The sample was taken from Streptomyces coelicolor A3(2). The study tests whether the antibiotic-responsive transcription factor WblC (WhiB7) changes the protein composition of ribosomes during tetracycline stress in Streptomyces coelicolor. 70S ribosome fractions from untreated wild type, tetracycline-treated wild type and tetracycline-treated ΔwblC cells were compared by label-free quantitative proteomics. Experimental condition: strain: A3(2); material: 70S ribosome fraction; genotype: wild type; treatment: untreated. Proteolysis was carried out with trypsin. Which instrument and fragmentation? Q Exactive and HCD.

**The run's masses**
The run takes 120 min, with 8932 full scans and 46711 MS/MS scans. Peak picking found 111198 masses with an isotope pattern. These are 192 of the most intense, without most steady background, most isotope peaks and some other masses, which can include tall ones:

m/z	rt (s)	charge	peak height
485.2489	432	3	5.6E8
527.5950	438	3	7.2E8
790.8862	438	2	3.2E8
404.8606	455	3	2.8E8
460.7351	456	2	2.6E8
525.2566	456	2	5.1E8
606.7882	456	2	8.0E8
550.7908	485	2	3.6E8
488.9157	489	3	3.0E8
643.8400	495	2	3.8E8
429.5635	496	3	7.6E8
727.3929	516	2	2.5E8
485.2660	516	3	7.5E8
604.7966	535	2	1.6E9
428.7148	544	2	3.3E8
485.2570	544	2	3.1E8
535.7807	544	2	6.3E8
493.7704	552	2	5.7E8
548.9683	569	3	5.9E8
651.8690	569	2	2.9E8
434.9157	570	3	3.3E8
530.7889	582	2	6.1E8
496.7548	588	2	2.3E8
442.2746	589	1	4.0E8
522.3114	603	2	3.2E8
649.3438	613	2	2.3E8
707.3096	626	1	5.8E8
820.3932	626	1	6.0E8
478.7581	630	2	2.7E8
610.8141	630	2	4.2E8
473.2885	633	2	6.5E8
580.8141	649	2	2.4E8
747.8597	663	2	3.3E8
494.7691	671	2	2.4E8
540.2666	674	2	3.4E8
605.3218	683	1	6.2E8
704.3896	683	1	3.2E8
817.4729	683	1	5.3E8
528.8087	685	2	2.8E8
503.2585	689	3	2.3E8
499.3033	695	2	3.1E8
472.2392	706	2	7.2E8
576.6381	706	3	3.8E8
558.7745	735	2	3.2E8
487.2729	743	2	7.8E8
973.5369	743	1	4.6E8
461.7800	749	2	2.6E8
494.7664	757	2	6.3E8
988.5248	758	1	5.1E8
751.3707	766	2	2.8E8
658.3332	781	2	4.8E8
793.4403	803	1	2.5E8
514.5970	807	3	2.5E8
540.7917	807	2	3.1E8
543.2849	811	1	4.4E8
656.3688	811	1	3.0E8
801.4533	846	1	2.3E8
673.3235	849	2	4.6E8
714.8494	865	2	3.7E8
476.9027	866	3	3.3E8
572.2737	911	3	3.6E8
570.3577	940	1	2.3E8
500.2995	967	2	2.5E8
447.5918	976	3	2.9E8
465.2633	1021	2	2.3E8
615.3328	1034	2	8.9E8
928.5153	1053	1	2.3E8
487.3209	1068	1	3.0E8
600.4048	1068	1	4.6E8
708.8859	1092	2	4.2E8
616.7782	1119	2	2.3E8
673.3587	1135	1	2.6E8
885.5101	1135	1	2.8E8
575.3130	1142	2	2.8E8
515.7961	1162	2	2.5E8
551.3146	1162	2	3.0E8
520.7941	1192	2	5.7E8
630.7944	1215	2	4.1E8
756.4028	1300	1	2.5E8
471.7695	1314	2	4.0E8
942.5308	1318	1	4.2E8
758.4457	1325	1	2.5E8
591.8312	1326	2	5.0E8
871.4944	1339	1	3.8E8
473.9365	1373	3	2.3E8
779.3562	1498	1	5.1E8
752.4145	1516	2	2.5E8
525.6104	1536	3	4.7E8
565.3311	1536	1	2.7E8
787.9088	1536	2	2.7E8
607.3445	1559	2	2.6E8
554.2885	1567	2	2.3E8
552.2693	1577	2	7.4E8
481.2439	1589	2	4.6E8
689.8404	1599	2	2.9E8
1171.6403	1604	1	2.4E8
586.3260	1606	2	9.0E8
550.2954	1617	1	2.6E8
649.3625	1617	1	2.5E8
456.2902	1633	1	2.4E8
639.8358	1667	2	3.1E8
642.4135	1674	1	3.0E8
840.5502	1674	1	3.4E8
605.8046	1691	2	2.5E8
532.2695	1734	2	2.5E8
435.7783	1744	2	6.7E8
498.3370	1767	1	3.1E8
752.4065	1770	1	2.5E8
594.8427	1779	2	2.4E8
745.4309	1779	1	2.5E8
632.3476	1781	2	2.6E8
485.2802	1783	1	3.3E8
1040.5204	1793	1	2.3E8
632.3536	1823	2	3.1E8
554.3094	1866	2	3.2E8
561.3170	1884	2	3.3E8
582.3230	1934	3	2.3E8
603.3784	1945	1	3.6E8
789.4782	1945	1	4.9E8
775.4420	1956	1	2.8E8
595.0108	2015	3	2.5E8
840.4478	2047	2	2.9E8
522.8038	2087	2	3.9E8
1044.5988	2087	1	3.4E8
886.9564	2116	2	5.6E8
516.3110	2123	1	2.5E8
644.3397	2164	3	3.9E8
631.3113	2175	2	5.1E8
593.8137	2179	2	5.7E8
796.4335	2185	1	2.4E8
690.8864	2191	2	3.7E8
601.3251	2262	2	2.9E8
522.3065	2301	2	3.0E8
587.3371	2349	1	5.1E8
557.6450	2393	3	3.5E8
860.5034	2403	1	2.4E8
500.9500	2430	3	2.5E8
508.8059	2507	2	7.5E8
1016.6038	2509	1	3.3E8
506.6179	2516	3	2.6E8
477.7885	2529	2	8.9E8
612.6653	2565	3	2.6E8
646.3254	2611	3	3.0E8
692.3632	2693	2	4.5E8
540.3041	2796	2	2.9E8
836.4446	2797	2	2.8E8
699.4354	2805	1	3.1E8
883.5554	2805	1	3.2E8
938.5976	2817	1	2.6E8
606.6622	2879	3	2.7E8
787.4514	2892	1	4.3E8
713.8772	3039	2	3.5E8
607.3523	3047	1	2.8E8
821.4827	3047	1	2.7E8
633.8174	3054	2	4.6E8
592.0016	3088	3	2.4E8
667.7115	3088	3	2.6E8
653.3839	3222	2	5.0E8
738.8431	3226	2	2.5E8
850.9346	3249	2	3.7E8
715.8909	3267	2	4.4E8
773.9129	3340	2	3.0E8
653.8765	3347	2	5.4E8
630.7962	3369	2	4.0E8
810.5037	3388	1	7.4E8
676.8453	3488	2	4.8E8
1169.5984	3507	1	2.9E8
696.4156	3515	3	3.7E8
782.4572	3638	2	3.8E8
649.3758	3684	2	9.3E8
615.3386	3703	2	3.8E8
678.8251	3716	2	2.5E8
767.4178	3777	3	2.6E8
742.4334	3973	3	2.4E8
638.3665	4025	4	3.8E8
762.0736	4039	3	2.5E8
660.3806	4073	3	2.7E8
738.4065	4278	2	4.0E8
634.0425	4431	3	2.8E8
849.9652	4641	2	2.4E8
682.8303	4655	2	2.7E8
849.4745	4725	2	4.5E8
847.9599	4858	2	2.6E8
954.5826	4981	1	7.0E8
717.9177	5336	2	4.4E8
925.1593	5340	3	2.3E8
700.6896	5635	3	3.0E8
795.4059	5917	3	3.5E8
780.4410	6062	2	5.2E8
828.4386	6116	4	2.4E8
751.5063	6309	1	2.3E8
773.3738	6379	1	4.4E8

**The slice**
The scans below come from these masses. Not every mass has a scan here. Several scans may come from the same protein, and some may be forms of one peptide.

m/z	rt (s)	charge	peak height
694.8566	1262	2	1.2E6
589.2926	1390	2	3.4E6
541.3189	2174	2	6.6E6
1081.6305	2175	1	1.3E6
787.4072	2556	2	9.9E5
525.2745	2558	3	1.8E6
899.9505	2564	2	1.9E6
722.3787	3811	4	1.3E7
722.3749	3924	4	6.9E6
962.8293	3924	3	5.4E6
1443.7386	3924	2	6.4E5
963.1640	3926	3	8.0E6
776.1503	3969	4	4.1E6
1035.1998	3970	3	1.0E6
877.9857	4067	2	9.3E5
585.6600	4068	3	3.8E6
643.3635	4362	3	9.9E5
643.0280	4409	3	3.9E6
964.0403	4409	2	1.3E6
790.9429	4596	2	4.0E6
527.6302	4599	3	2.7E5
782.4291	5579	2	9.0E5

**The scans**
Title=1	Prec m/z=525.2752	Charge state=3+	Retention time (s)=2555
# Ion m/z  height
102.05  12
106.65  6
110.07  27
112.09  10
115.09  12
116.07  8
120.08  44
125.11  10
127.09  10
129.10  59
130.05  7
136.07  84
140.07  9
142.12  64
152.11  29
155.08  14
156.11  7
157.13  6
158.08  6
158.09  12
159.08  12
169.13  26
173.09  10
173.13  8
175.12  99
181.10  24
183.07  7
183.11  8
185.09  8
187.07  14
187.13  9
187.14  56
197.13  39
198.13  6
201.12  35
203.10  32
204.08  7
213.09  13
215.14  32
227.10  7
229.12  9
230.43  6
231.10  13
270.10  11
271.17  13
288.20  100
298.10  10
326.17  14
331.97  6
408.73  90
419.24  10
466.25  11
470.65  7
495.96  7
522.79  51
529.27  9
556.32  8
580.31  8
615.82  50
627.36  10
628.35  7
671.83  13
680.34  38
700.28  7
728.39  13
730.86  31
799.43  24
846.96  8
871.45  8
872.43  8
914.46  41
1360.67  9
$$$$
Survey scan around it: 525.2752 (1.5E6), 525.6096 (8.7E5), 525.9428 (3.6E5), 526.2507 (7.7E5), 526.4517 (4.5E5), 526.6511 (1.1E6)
Leading candidate: LTEADIDATAREIR, probability 0.99
Fragment ions: imm E 102.05 | imm R-NH3 112.09 | AT-H2O internal 155.08 | y1-NH3 158.09 | AD-CO internal 159.08 | AT internal 173.09 | y1 175.12 | AD internal 187.07 | a2 187.14 | b2-H2O 197.13 | DI-CO internal 201.12 | TE-CO internal 203.10 | TE-H2O internal 213.09 | b2 215.14 | DI internal 229.12 | TE internal 231.10 | y2-NH3 271.17 | y2 288.20 | b3-H2O 326.17 | y7^2 408.73 | y8^2 466.25 | y9^2 522.79 | y4-NH3 556.32 | y10^2 580.31 | y11^2 615.82 | y5-NH3 627.36 | y12-NH3^2 671.83 | y12^2 680.34 | y13^2 730.86 | y7-NH3 799.43 | y8-NH3 914.46

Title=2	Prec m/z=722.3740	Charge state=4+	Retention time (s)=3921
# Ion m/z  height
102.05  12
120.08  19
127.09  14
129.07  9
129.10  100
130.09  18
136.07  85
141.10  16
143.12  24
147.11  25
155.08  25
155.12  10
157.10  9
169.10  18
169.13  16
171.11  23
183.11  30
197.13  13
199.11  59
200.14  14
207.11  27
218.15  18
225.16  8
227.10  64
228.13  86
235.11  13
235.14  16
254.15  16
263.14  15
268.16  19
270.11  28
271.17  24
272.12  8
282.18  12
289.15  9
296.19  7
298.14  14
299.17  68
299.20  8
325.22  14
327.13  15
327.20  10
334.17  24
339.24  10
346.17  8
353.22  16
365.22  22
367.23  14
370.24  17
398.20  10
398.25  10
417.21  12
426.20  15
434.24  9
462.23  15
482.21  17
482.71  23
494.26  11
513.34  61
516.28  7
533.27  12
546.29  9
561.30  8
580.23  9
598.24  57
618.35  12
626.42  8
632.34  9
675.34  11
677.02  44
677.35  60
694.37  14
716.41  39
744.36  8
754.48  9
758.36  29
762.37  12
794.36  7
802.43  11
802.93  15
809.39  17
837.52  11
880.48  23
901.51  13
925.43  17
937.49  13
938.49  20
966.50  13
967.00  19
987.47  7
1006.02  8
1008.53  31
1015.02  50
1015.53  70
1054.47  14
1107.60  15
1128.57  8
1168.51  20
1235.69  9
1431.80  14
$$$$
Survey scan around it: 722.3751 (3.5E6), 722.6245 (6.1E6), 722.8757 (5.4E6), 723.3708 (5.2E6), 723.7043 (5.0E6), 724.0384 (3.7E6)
Leading candidate: AGVAVYAPEPGN[+0.9840]GVGDPVKVAKDSIEFAK, probability 0.90
Fragment ions: imm E 102.05 | imm F 120.08 | b2 129.07 | y1-H2O 129.10 | y1-NH3 130.09 | imm Y 136.07 | y1 147.11 | y3^2 183.11 | a3 200.14 | y2 218.15 | b3 228.13 | PGN[+0.9840] internal 270.11 | a4 271.17 | N[+0.9840]GV internal 272.12 | APE internal 298.14 | b4 299.17 | KVA internal 299.20 | PVK internal 325.22 | PGN[+0.9840]G internal 327.13 | GVAV internal 327.20 | AVY internal 334.17 | y3 365.22 | PGN[+0.9840]GV internal 426.20 | y4 494.26 | y14^3 516.28 | b6 561.30 | y11^2 618.35 | b7 632.34 | y20^3 677.02 | y6-NH3 677.35 | y6 694.37 | y13^2 716.41 | y15^2 802.43 | y15^2 M+1 802.93 | y7 809.39 | y17^2 880.48 | y8 937.49 | y19^2 966.50 | y19^2 M+1 967.00 | y20-H2O^2 1006.02 | y9 1008.53 | y20^2 1015.02 | y20^2 M+1 1015.53 | y10 1107.60 | y11 1235.69 | y13 1431.80

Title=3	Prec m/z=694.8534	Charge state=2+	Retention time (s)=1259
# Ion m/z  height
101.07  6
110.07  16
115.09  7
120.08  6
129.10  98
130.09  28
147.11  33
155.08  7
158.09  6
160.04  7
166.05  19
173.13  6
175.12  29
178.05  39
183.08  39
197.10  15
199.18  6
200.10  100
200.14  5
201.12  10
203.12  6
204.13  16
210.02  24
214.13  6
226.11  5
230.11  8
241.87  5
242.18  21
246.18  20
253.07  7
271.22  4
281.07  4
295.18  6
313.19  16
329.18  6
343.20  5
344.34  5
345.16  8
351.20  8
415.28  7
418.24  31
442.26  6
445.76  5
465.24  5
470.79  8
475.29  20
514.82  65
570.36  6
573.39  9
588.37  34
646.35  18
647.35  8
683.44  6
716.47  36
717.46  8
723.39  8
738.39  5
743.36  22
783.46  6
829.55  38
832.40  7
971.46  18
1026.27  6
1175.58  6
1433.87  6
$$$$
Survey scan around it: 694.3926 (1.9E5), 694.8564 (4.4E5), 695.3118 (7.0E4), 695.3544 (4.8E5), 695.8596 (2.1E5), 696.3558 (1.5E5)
Leading candidate: GRLTEADIDATAR, probability 0.50 or none of these, probability 0.50
Fragment ions: y1-NH3 158.09 | y1 175.12 | b2-NH3 197.10 | b2 214.13 | y4 418.24 | y6 646.35 | b7 743.36 | y8 832.40 | b9 971.46 | y11 1175.58

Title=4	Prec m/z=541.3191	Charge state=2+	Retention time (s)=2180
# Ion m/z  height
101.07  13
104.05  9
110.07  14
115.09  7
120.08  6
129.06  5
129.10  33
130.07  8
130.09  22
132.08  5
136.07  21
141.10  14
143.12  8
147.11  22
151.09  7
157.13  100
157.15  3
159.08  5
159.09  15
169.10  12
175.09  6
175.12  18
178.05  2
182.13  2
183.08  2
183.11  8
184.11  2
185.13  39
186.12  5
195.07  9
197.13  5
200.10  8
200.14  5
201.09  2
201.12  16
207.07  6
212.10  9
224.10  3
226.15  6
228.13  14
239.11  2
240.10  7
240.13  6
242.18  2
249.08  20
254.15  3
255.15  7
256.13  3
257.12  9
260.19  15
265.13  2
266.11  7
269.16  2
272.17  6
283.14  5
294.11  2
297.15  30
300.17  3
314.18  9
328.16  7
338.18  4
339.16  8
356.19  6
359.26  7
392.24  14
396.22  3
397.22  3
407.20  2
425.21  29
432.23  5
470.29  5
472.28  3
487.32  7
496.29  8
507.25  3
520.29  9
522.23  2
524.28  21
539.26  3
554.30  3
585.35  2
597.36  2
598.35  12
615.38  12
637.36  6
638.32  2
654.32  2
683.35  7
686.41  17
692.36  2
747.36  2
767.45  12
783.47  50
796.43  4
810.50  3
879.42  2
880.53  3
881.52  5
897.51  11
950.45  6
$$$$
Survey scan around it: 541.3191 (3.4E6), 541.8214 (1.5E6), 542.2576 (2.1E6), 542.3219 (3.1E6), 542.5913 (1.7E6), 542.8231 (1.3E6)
Leading candidate: ALNPAQQVLK, probability 0.99
Fragment ions: imm Q 101.07 | y1-H2O 129.10 | y1-NH3 130.09 | y1 147.11 | a2 157.13 | b2 185.13 | y2-H2O 242.18 | y2 260.19 | NPA internal 283.14 | PAQ internal 297.15 | AQQ internal 328.16 | QQV internal 356.19 | y3 359.26 | y7^2 392.24 | b4 396.22 | PAQQ internal 425.21 | y4-NH3 470.29 | y4 487.32 | PAQQV internal 524.28 | y5-NH3 598.35 | y5 615.38 | PAQQVL internal 637.36 | y6 686.41 | y7 783.47 | y8 897.51

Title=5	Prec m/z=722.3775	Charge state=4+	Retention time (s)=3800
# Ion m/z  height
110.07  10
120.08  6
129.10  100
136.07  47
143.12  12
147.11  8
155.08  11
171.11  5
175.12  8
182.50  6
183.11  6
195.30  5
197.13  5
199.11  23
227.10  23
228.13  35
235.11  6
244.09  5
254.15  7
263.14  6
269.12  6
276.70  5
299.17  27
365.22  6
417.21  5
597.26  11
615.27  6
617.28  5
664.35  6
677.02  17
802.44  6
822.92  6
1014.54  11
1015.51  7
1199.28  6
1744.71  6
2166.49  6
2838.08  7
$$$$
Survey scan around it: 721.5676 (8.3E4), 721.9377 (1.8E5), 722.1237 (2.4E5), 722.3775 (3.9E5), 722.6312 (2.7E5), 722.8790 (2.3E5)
Leading candidate: AGVAVYAPEPGNGVGDPVKVAKDSIEFAK isolated at M+1, probability 0.60 or none of these, probability 0.40
Fragment ions: imm F 120.08 | y1-H2O 129.10 | imm Y 136.07 | y1 147.11 | y3^2 183.11 | b3 228.13 | PGN internal 269.12 | b4 299.17 | y3 365.22 | y15^2 802.44 | y20^2 1014.54

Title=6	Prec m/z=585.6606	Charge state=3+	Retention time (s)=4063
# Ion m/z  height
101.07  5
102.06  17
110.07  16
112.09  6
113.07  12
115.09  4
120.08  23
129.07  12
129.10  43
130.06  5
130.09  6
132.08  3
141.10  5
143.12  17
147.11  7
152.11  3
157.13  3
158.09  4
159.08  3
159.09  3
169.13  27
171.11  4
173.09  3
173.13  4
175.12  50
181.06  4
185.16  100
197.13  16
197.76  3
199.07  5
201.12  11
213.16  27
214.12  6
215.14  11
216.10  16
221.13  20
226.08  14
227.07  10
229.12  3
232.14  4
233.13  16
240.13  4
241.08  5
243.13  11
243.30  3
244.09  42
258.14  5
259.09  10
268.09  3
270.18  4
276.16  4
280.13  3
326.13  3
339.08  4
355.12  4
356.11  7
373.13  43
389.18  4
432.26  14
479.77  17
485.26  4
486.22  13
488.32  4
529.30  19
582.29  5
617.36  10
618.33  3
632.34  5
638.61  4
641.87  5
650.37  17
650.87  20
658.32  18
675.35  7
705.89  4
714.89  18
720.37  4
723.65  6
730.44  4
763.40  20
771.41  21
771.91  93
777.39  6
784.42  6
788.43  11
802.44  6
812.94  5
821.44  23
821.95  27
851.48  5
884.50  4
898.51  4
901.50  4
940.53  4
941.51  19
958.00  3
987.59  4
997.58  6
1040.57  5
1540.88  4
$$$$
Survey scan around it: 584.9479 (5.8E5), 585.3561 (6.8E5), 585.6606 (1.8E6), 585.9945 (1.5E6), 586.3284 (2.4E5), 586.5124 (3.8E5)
Leading candidate: IVNEELVGILGGETRR, probability 0.99
Fragment ions: imm E 102.06 | imm R-NH3 112.09 | GI-CO internal 143.12 | y1-NH3 158.09 | GI internal 171.11 | y1 175.12 | a2 185.16 | b2 213.16 | VN internal 214.12 | EL-CO internal 215.14 | NE-CO internal 216.10 | NE-H2O internal 226.08 | EE-H2O internal 241.08 | EL internal 243.13 | NE internal 244.09 | EE internal 259.09 | LVG internal 270.18 | NEE-H2O internal 355.12 | NEE internal 373.13 | y3 432.26 | y9^2 479.77 | NEEL internal 486.22 | y10^2 529.30 | y5 618.33 | y12^2 650.37 | y12^2 M+1 650.87 | y6-NH3 658.32 | y6 675.35 | y13^2 714.89 | y14-NH3^2 763.40 | y7-NH3 771.41 | y14^2 771.91 | y7 788.43 | y15-NH3^2 812.94 | y15^2 821.44 | y15^2 M+1 821.95 | y8-NH3 884.50 | y9-H2O 940.53 | y9-NH3 941.51 | y10-NH3 1040.57

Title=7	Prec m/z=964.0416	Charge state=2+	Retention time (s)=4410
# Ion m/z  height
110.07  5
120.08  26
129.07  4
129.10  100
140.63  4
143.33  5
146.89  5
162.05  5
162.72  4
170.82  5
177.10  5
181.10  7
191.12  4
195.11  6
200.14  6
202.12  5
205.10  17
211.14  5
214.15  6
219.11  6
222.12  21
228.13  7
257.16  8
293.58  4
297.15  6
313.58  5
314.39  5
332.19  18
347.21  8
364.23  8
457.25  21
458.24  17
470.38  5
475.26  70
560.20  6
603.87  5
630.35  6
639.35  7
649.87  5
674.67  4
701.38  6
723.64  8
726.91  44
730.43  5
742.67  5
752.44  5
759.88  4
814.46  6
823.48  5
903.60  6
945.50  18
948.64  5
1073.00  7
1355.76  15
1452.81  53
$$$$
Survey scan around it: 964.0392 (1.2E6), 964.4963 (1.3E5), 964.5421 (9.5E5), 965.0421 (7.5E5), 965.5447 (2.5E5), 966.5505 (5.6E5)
Leading candidate: FAKQPPTVIMLAGLQGAGK, probability 0.90
Fragment ions: imm F 120.08 | AG internal 129.07 | y1-H2O 129.10 | a2 191.12 | PP internal 195.11 | AK internal 200.14 | b2 219.11 | y3-H2O 257.16 | y4 332.19 | b3 347.21 | b4-H2O 457.25 | b4-NH3 458.24 | b4 475.26 | y7 630.35 | PPTVIM internal 639.35 | y8 701.38 | y15^2 726.91 | y9 814.46 | y10 945.50 | y14 1355.76 | y15 1452.81

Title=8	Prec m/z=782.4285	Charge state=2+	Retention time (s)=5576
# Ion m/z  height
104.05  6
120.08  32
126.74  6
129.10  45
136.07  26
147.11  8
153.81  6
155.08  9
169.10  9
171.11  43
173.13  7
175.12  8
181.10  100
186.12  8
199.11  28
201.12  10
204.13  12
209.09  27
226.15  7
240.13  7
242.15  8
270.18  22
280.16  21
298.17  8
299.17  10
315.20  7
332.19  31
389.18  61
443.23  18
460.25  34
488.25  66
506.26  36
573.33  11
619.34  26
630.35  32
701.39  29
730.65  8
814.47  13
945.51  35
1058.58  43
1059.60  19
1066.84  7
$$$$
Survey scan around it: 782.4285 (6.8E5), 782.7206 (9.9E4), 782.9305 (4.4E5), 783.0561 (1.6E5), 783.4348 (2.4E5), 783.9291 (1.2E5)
Compared with scan 7, the neutral mass is about 363.23 Da lighter. Shared peaks include scan 7's y4, y7, y8, y9 and y10.
Leading candidate: [-17.0265]-QPPTVIMLAGLQGAGK, probability 0.99
Fragment ions: imm M 104.05 | y1-H2O 129.10 | y1 147.11 | GL internal 171.11 | TV-CO internal 173.13 | a2 181.10 | y2-H2O 186.12 | PT internal 199.11 | TV internal 201.12 | y2 204.13 | b2 209.09 | LQ internal 242.15 | PTV-H2O internal 280.16 | PTV internal 298.17 | GLQ internal 299.17 | y4 332.19 | b4-H2O 389.18 | y5-NH3 443.23 | y5 460.25 | b5-H2O 488.25 | b5 506.26 | y6 573.33 | b6 619.34 | y7 630.35 | y8 701.39 | y9 814.47 | y10 945.51

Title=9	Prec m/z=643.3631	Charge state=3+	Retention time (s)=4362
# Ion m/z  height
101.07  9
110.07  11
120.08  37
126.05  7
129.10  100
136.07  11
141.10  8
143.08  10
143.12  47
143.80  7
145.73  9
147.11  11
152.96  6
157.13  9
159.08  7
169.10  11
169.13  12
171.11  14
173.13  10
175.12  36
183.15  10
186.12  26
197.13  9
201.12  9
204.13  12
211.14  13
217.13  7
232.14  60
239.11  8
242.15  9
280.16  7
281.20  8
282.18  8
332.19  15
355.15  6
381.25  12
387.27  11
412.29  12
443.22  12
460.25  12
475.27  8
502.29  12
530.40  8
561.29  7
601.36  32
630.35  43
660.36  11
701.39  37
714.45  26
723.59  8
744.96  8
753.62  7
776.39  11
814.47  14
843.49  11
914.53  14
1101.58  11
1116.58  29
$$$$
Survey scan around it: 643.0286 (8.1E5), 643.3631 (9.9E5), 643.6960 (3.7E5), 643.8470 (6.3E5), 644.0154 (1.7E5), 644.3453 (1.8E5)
Leading candidate: FAKQPPTVIMLAGLQGAGK isolated at M+1, probability 0.90
Fragment ions: imm Q 101.07 | imm F 120.08 | y1-H2O 129.10 | y1 147.11 | y2-H2O 186.12 | y2 204.13 | LAG internal 242.15 | y4 332.19 | y5-NH3 443.22 | y5 460.25 | b4 475.27 | y7 630.35 | y8 701.39 | y9 814.47

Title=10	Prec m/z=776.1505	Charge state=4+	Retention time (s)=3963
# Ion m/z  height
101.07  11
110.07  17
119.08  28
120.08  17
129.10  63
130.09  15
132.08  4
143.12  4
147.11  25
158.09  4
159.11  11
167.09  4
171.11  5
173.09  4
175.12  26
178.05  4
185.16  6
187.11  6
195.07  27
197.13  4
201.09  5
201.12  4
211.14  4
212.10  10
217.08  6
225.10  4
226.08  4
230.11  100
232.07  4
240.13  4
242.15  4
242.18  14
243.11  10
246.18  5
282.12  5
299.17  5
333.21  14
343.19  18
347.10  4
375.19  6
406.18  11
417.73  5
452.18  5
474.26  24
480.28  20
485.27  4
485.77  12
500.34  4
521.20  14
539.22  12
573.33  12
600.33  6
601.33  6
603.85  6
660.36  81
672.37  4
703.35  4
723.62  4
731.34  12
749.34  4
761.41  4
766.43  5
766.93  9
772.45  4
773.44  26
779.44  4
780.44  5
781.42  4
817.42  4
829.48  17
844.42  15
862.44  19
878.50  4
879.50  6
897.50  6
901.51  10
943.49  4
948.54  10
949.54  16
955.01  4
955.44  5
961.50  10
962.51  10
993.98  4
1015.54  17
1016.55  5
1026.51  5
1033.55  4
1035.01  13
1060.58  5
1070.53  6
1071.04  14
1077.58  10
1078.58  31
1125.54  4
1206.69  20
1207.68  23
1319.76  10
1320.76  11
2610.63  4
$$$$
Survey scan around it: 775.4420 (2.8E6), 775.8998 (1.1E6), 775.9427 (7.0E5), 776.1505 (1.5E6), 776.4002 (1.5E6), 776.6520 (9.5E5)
Leading candidate: EQGHSPLLVAC[+57.0215]DLQRPNAVNQLSVVAER isolated at M+1, probability 0.99
Fragment ions: imm Q 101.07 | imm H 110.07 | y1-NH3 158.09 | y1 175.12 | a2 230.11 | GHS internal 282.12 | AC[+57.0215]D internal 347.10 | y3 375.19 | b4 452.18 | y4 474.26 | b5-H2O 521.20 | b5 539.22 | y5 573.33 | y6 660.36 | b7-H2O 731.34 | b7 749.34 | y7 773.44 | b8-H2O 844.42 | b8 862.44 | y16^2 897.50 | y8 901.51 | b9-H2O 943.49 | y17^2 955.01 | b9 961.50 | b9 M+1 962.51 | b18^2 993.98 | y9 1015.54 | y18-NH3^2 1026.51 | y18^2 1035.01 | y19^2 1070.53 | y19^2 M+1 1071.04

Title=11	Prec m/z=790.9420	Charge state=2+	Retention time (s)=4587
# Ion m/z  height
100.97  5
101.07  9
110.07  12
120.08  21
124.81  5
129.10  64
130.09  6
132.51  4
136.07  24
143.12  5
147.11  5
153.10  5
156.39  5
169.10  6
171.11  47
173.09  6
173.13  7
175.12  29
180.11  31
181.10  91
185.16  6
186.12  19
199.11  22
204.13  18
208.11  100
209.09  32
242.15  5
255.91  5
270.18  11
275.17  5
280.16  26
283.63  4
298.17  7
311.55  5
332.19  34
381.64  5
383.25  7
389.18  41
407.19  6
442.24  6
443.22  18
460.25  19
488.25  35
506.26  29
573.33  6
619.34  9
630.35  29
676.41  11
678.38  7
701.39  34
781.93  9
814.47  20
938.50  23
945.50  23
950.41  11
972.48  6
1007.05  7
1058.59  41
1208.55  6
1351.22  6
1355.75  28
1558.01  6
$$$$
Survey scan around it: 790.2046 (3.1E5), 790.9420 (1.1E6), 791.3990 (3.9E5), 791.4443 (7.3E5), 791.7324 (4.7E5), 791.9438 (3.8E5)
Relative to scan 8, the neutral mass is about 17.03 Da heavier. Shared peaks include that scan's y2, y4, y5, y6, y7, y8, y9 and y10.
Leading candidate: QPPTVIMLAGLQGAGK, probability 0.99
Fragment ions: a1 101.07 | y1-H2O 129.10 | y1-NH3 130.09 | GL-CO internal 143.12 | y1 147.11 | GL internal 171.11 | PT-H2O internal 181.10 | y2-H2O 186.12 | PT internal 199.11 | y2 204.13 | b2-H2O 208.11 | b2-NH3 209.09 | LQ internal 242.15 | y3 275.17 | PTV-H2O internal 280.16 | PTV internal 298.17 | y4 332.19 | b4-NH3 407.19 | y5-NH3 443.22 | y5 460.25 | b5-NH3 506.26 | y6 573.33 | b6-NH3 619.34 | y7 630.35 | y14^2 678.38 | y8 701.39 | parent-H2O^2 781.93 | y9 814.47 | y10 945.50 | y11 1058.59 | y14 1355.75

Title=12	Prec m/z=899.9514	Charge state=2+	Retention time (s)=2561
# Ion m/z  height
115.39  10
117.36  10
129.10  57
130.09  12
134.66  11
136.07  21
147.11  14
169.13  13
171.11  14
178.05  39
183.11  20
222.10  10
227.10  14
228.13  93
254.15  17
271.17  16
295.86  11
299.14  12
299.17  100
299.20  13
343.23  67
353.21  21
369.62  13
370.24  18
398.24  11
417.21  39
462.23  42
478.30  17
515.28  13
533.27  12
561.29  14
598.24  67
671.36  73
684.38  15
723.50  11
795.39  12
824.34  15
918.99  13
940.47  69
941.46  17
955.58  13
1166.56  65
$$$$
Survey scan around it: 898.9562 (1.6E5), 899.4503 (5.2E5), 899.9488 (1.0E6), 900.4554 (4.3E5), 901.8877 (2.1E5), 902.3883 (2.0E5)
Leading candidate: AGVAVYAPEPGN[+0.9840]GVGDPVK isolated at M+1, probability 0.75 or none of these, probability 0.25
Fragment ions: y1-H2O 129.10 | y1-NH3 130.09 | imm Y 136.07 | y1 147.11 | VA internal 171.11 | PE internal 227.10 | b3 228.13 | a4 271.17 | b4 299.17 | y3 343.23 | a5 370.24 | b5 398.24 | y10-NH3^2 462.23 | y5 515.28 | y7 671.36 | y10 940.47 | y12 1166.56

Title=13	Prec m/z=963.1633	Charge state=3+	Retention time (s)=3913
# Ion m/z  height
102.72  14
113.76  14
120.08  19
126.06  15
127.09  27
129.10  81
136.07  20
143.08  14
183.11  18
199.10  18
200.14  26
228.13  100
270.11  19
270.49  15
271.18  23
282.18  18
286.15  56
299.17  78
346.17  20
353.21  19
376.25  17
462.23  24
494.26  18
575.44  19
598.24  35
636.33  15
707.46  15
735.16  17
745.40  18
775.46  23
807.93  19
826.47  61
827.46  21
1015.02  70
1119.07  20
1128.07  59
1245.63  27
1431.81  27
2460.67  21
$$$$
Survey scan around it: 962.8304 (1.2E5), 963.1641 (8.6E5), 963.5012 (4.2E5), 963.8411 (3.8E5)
Leading candidate: AGVAVYAPEPGN[+0.9840]GVGDPVKVAKDSIEFAK isolated at M+1, probability 0.90
Fragment ions: imm F 120.08 | y1-H2O 129.10 | imm Y 136.07 | y3^2 183.11 | a3 200.14 | b3 228.13 | PGN[+0.9840] internal 270.11 | a4 271.18 | b4 299.17 | y4 494.26 | y20^2 1015.02 | y22-H2O^2 1119.07 | y22^2 1128.07 | y13 1431.81

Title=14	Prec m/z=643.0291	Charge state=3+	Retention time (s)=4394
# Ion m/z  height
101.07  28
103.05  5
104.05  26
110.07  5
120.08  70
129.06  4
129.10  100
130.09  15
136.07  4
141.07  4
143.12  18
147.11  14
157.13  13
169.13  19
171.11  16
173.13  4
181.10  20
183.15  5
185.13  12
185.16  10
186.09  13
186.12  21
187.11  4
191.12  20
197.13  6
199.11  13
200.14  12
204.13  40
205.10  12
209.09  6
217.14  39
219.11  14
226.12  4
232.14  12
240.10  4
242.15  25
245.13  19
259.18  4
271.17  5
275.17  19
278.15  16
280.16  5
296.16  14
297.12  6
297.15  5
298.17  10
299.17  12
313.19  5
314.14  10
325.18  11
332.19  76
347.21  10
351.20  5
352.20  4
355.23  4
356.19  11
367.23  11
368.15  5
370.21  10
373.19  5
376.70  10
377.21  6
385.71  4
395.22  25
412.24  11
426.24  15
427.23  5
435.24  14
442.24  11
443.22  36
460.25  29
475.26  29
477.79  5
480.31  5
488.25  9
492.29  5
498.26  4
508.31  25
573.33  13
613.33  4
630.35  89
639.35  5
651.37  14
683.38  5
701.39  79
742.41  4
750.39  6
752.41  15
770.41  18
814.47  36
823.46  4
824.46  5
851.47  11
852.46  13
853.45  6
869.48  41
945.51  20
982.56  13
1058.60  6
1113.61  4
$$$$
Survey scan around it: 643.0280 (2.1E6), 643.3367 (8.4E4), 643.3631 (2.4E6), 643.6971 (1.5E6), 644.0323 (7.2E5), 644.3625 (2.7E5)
Same neutral mass as scan 7, in a different charge state and at about the same time. Recurring here: that scan's b2, b3, b4, y4, y7, y8, y9 and y10.
Leading candidate: FAKQPPTVIMLAGLQGAGK, probability 0.99
Fragment ions: imm Q 101.07 | imm M 104.05 | imm F 120.08 | AG internal 129.06 | y1-H2O 129.10 | y1-NH3 130.09 | GL-CO internal 143.12 | y1 147.11 | LA-CO internal 157.13 | GL internal 171.11 | PT-H2O internal 181.10 | LA internal 185.13 | QG internal 186.09 | y2-H2O 186.12 | y2-NH3 187.11 | a2 191.12 | PT internal 199.11 | AK internal 200.14 | y2 204.13 | IM-CO internal 217.14 | b2 219.11 | QP internal 226.12 | LQ internal 242.15 | IM internal 245.13 | y3 275.17 | b5-NH3^2 278.15 | PTV-H2O internal 280.16 | PPT internal 296.16 | PTV internal 298.17 | GLQ internal 299.17 | QGAG internal 314.14 | y4 332.19 | b3 347.21 | y8^2 351.20 | LAGL internal 355.23 | GLQG internal 356.19 | AGLQ internal 370.21 | MLAG internal 373.19 | b7-H2O^2 376.70 | b7^2 385.71 | PPTV internal 395.22 | b8-H2O^2 426.24 | b8^2 435.24 | y5-NH3 443.22 | y5 460.25 | b4 475.26 | PPTVI internal 508.31 | y6 573.33 | y7 630.35 | PPTVIM internal 639.35 | y8 701.39 | b7-H2O 752.41 | b7 770.41 | y9 814.47 | b8-H2O 851.47 | b8-NH3 852.46 | b8 869.48 | y10 945.51 | b9 982.56 | y11 1058.60

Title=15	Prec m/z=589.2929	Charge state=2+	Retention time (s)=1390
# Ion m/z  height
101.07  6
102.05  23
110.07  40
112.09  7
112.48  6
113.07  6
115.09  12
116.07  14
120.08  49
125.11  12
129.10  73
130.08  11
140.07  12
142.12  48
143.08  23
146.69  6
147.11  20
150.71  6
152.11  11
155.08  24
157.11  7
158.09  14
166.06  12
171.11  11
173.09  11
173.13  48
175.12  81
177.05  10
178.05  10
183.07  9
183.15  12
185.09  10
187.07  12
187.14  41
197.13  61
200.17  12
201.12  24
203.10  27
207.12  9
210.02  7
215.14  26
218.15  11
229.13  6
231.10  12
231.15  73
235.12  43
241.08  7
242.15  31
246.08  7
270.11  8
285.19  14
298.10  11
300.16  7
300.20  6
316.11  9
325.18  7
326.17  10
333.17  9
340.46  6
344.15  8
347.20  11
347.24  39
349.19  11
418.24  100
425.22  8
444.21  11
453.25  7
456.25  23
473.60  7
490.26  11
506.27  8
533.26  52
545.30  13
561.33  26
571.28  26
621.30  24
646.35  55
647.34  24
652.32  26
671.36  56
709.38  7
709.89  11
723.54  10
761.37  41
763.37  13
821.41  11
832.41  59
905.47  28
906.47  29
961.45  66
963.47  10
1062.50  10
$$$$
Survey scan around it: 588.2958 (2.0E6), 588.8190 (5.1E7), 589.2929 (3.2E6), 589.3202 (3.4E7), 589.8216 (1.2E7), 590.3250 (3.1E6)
Leading candidate: LTEADIDATAR isolated at M+2, probability 0.90
Fragment ions: imm E 102.05 | imm R-NH3 112.09 | y1-H2O 157.11 | y1-NH3 158.09 | y1 175.12 | a2 187.14 | b2-H2O 197.13 | b2 215.14 | y2-NH3 229.13 | EAD-H2O internal 298.10 | EAD internal 316.11 | b3-H2O 326.17 | DID internal 344.15 | y3 347.20 | y4 418.24 | y5 533.26 | y6 646.35 | y7 761.37 | y8 832.41 | y9 961.45 | y10 1062.50

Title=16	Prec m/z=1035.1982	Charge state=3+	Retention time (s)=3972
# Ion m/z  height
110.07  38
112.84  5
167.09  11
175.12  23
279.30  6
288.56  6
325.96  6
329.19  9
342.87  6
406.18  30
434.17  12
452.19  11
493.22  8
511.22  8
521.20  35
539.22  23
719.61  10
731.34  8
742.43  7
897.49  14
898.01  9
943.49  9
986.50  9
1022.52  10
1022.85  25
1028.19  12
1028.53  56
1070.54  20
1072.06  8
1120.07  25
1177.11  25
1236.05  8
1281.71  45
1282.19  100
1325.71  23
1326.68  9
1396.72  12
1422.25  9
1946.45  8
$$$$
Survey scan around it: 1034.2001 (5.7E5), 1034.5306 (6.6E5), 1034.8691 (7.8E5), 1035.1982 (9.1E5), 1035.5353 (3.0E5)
Leading candidate: EQGHSPLLVAC[+57.0215]DLQRPNAVNQLSVVAER isolated at M+3, probability 0.90
Fragment ions: imm H 110.07 | y1 175.12 | b4-H2O 434.17 | b4 452.19 | a5 511.22 | b5-H2O 521.20 | b5 539.22 | b7-H2O 731.34 | y16^2 897.49 | b9-H2O 943.49 | parent-H2O^3 1028.19 | parent-NH3^3 1028.53 | y19^2 1070.54 | y20^2 1120.07 | y23^2 1281.71 | y13 1396.72 | y26^2 1422.25

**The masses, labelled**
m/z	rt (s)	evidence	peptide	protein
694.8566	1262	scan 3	GRLTEADIDATAR (uncertain)	ffh, if the peptide is right
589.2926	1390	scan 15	LTEADIDATAR isolated at M+2	ffh
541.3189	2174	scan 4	ALNPAQQVLK	ffh
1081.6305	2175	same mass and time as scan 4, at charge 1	ALNPAQQVLK	ffh
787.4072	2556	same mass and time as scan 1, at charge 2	LTEADIDATAREIR	ffh
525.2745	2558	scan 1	LTEADIDATAREIR	ffh
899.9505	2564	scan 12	AGVAVYAPEPGN[+0.9840]GVGDPVK isolated at M+1 (uncertain)	ffh, if the peptide is right
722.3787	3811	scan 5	AGVAVYAPEPGNGVGDPVKVAKDSIEFAK isolated at M+1 (uncertain)	ffh, if the peptide is right
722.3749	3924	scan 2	AGVAVYAPEPGN[+0.9840]GVGDPVKVAKDSIEFAK	ffh
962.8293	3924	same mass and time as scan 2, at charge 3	AGVAVYAPEPGN[+0.9840]GVGDPVKVAKDSIEFAK	ffh
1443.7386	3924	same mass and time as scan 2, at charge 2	AGVAVYAPEPGN[+0.9840]GVGDPVKVAKDSIEFAK	ffh
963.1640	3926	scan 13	AGVAVYAPEPGN[+0.9840]GVGDPVKVAKDSIEFAK isolated at M+1	ffh
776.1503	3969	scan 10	EQGHSPLLVAC[+57.0215]DLQRPNAVNQLSVVAER isolated at M+1	ffh
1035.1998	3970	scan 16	EQGHSPLLVAC[+57.0215]DLQRPNAVNQLSVVAER isolated at M+3	ffh
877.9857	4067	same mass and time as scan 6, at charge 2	IVNEELVGILGGETRR	ffh
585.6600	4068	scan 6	IVNEELVGILGGETRR	ffh
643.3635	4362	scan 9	FAKQPPTVIMLAGLQGAGK isolated at M+1	ffh
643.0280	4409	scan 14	FAKQPPTVIMLAGLQGAGK	ffh
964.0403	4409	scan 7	FAKQPPTVIMLAGLQGAGK	ffh
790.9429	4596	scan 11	QPPTVIMLAGLQGAGK	ffh
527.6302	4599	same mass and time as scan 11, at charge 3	QPPTVIMLAGLQGAGK	ffh
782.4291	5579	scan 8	[-17.0265]-QPPTVIMLAGLQGAGK	ffh

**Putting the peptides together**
- Scans 1, 2, 4, 6, 7, 8, 9, 10, 11, 13, 14, 15 and 16: 8 peptides of Signal recognition particle protein (ffh, O69874). These scans cover residues 56-69, 101-126, 129-147 and 160-216 of its 550 residues. Scans 3, 5 and 12 may belong here too.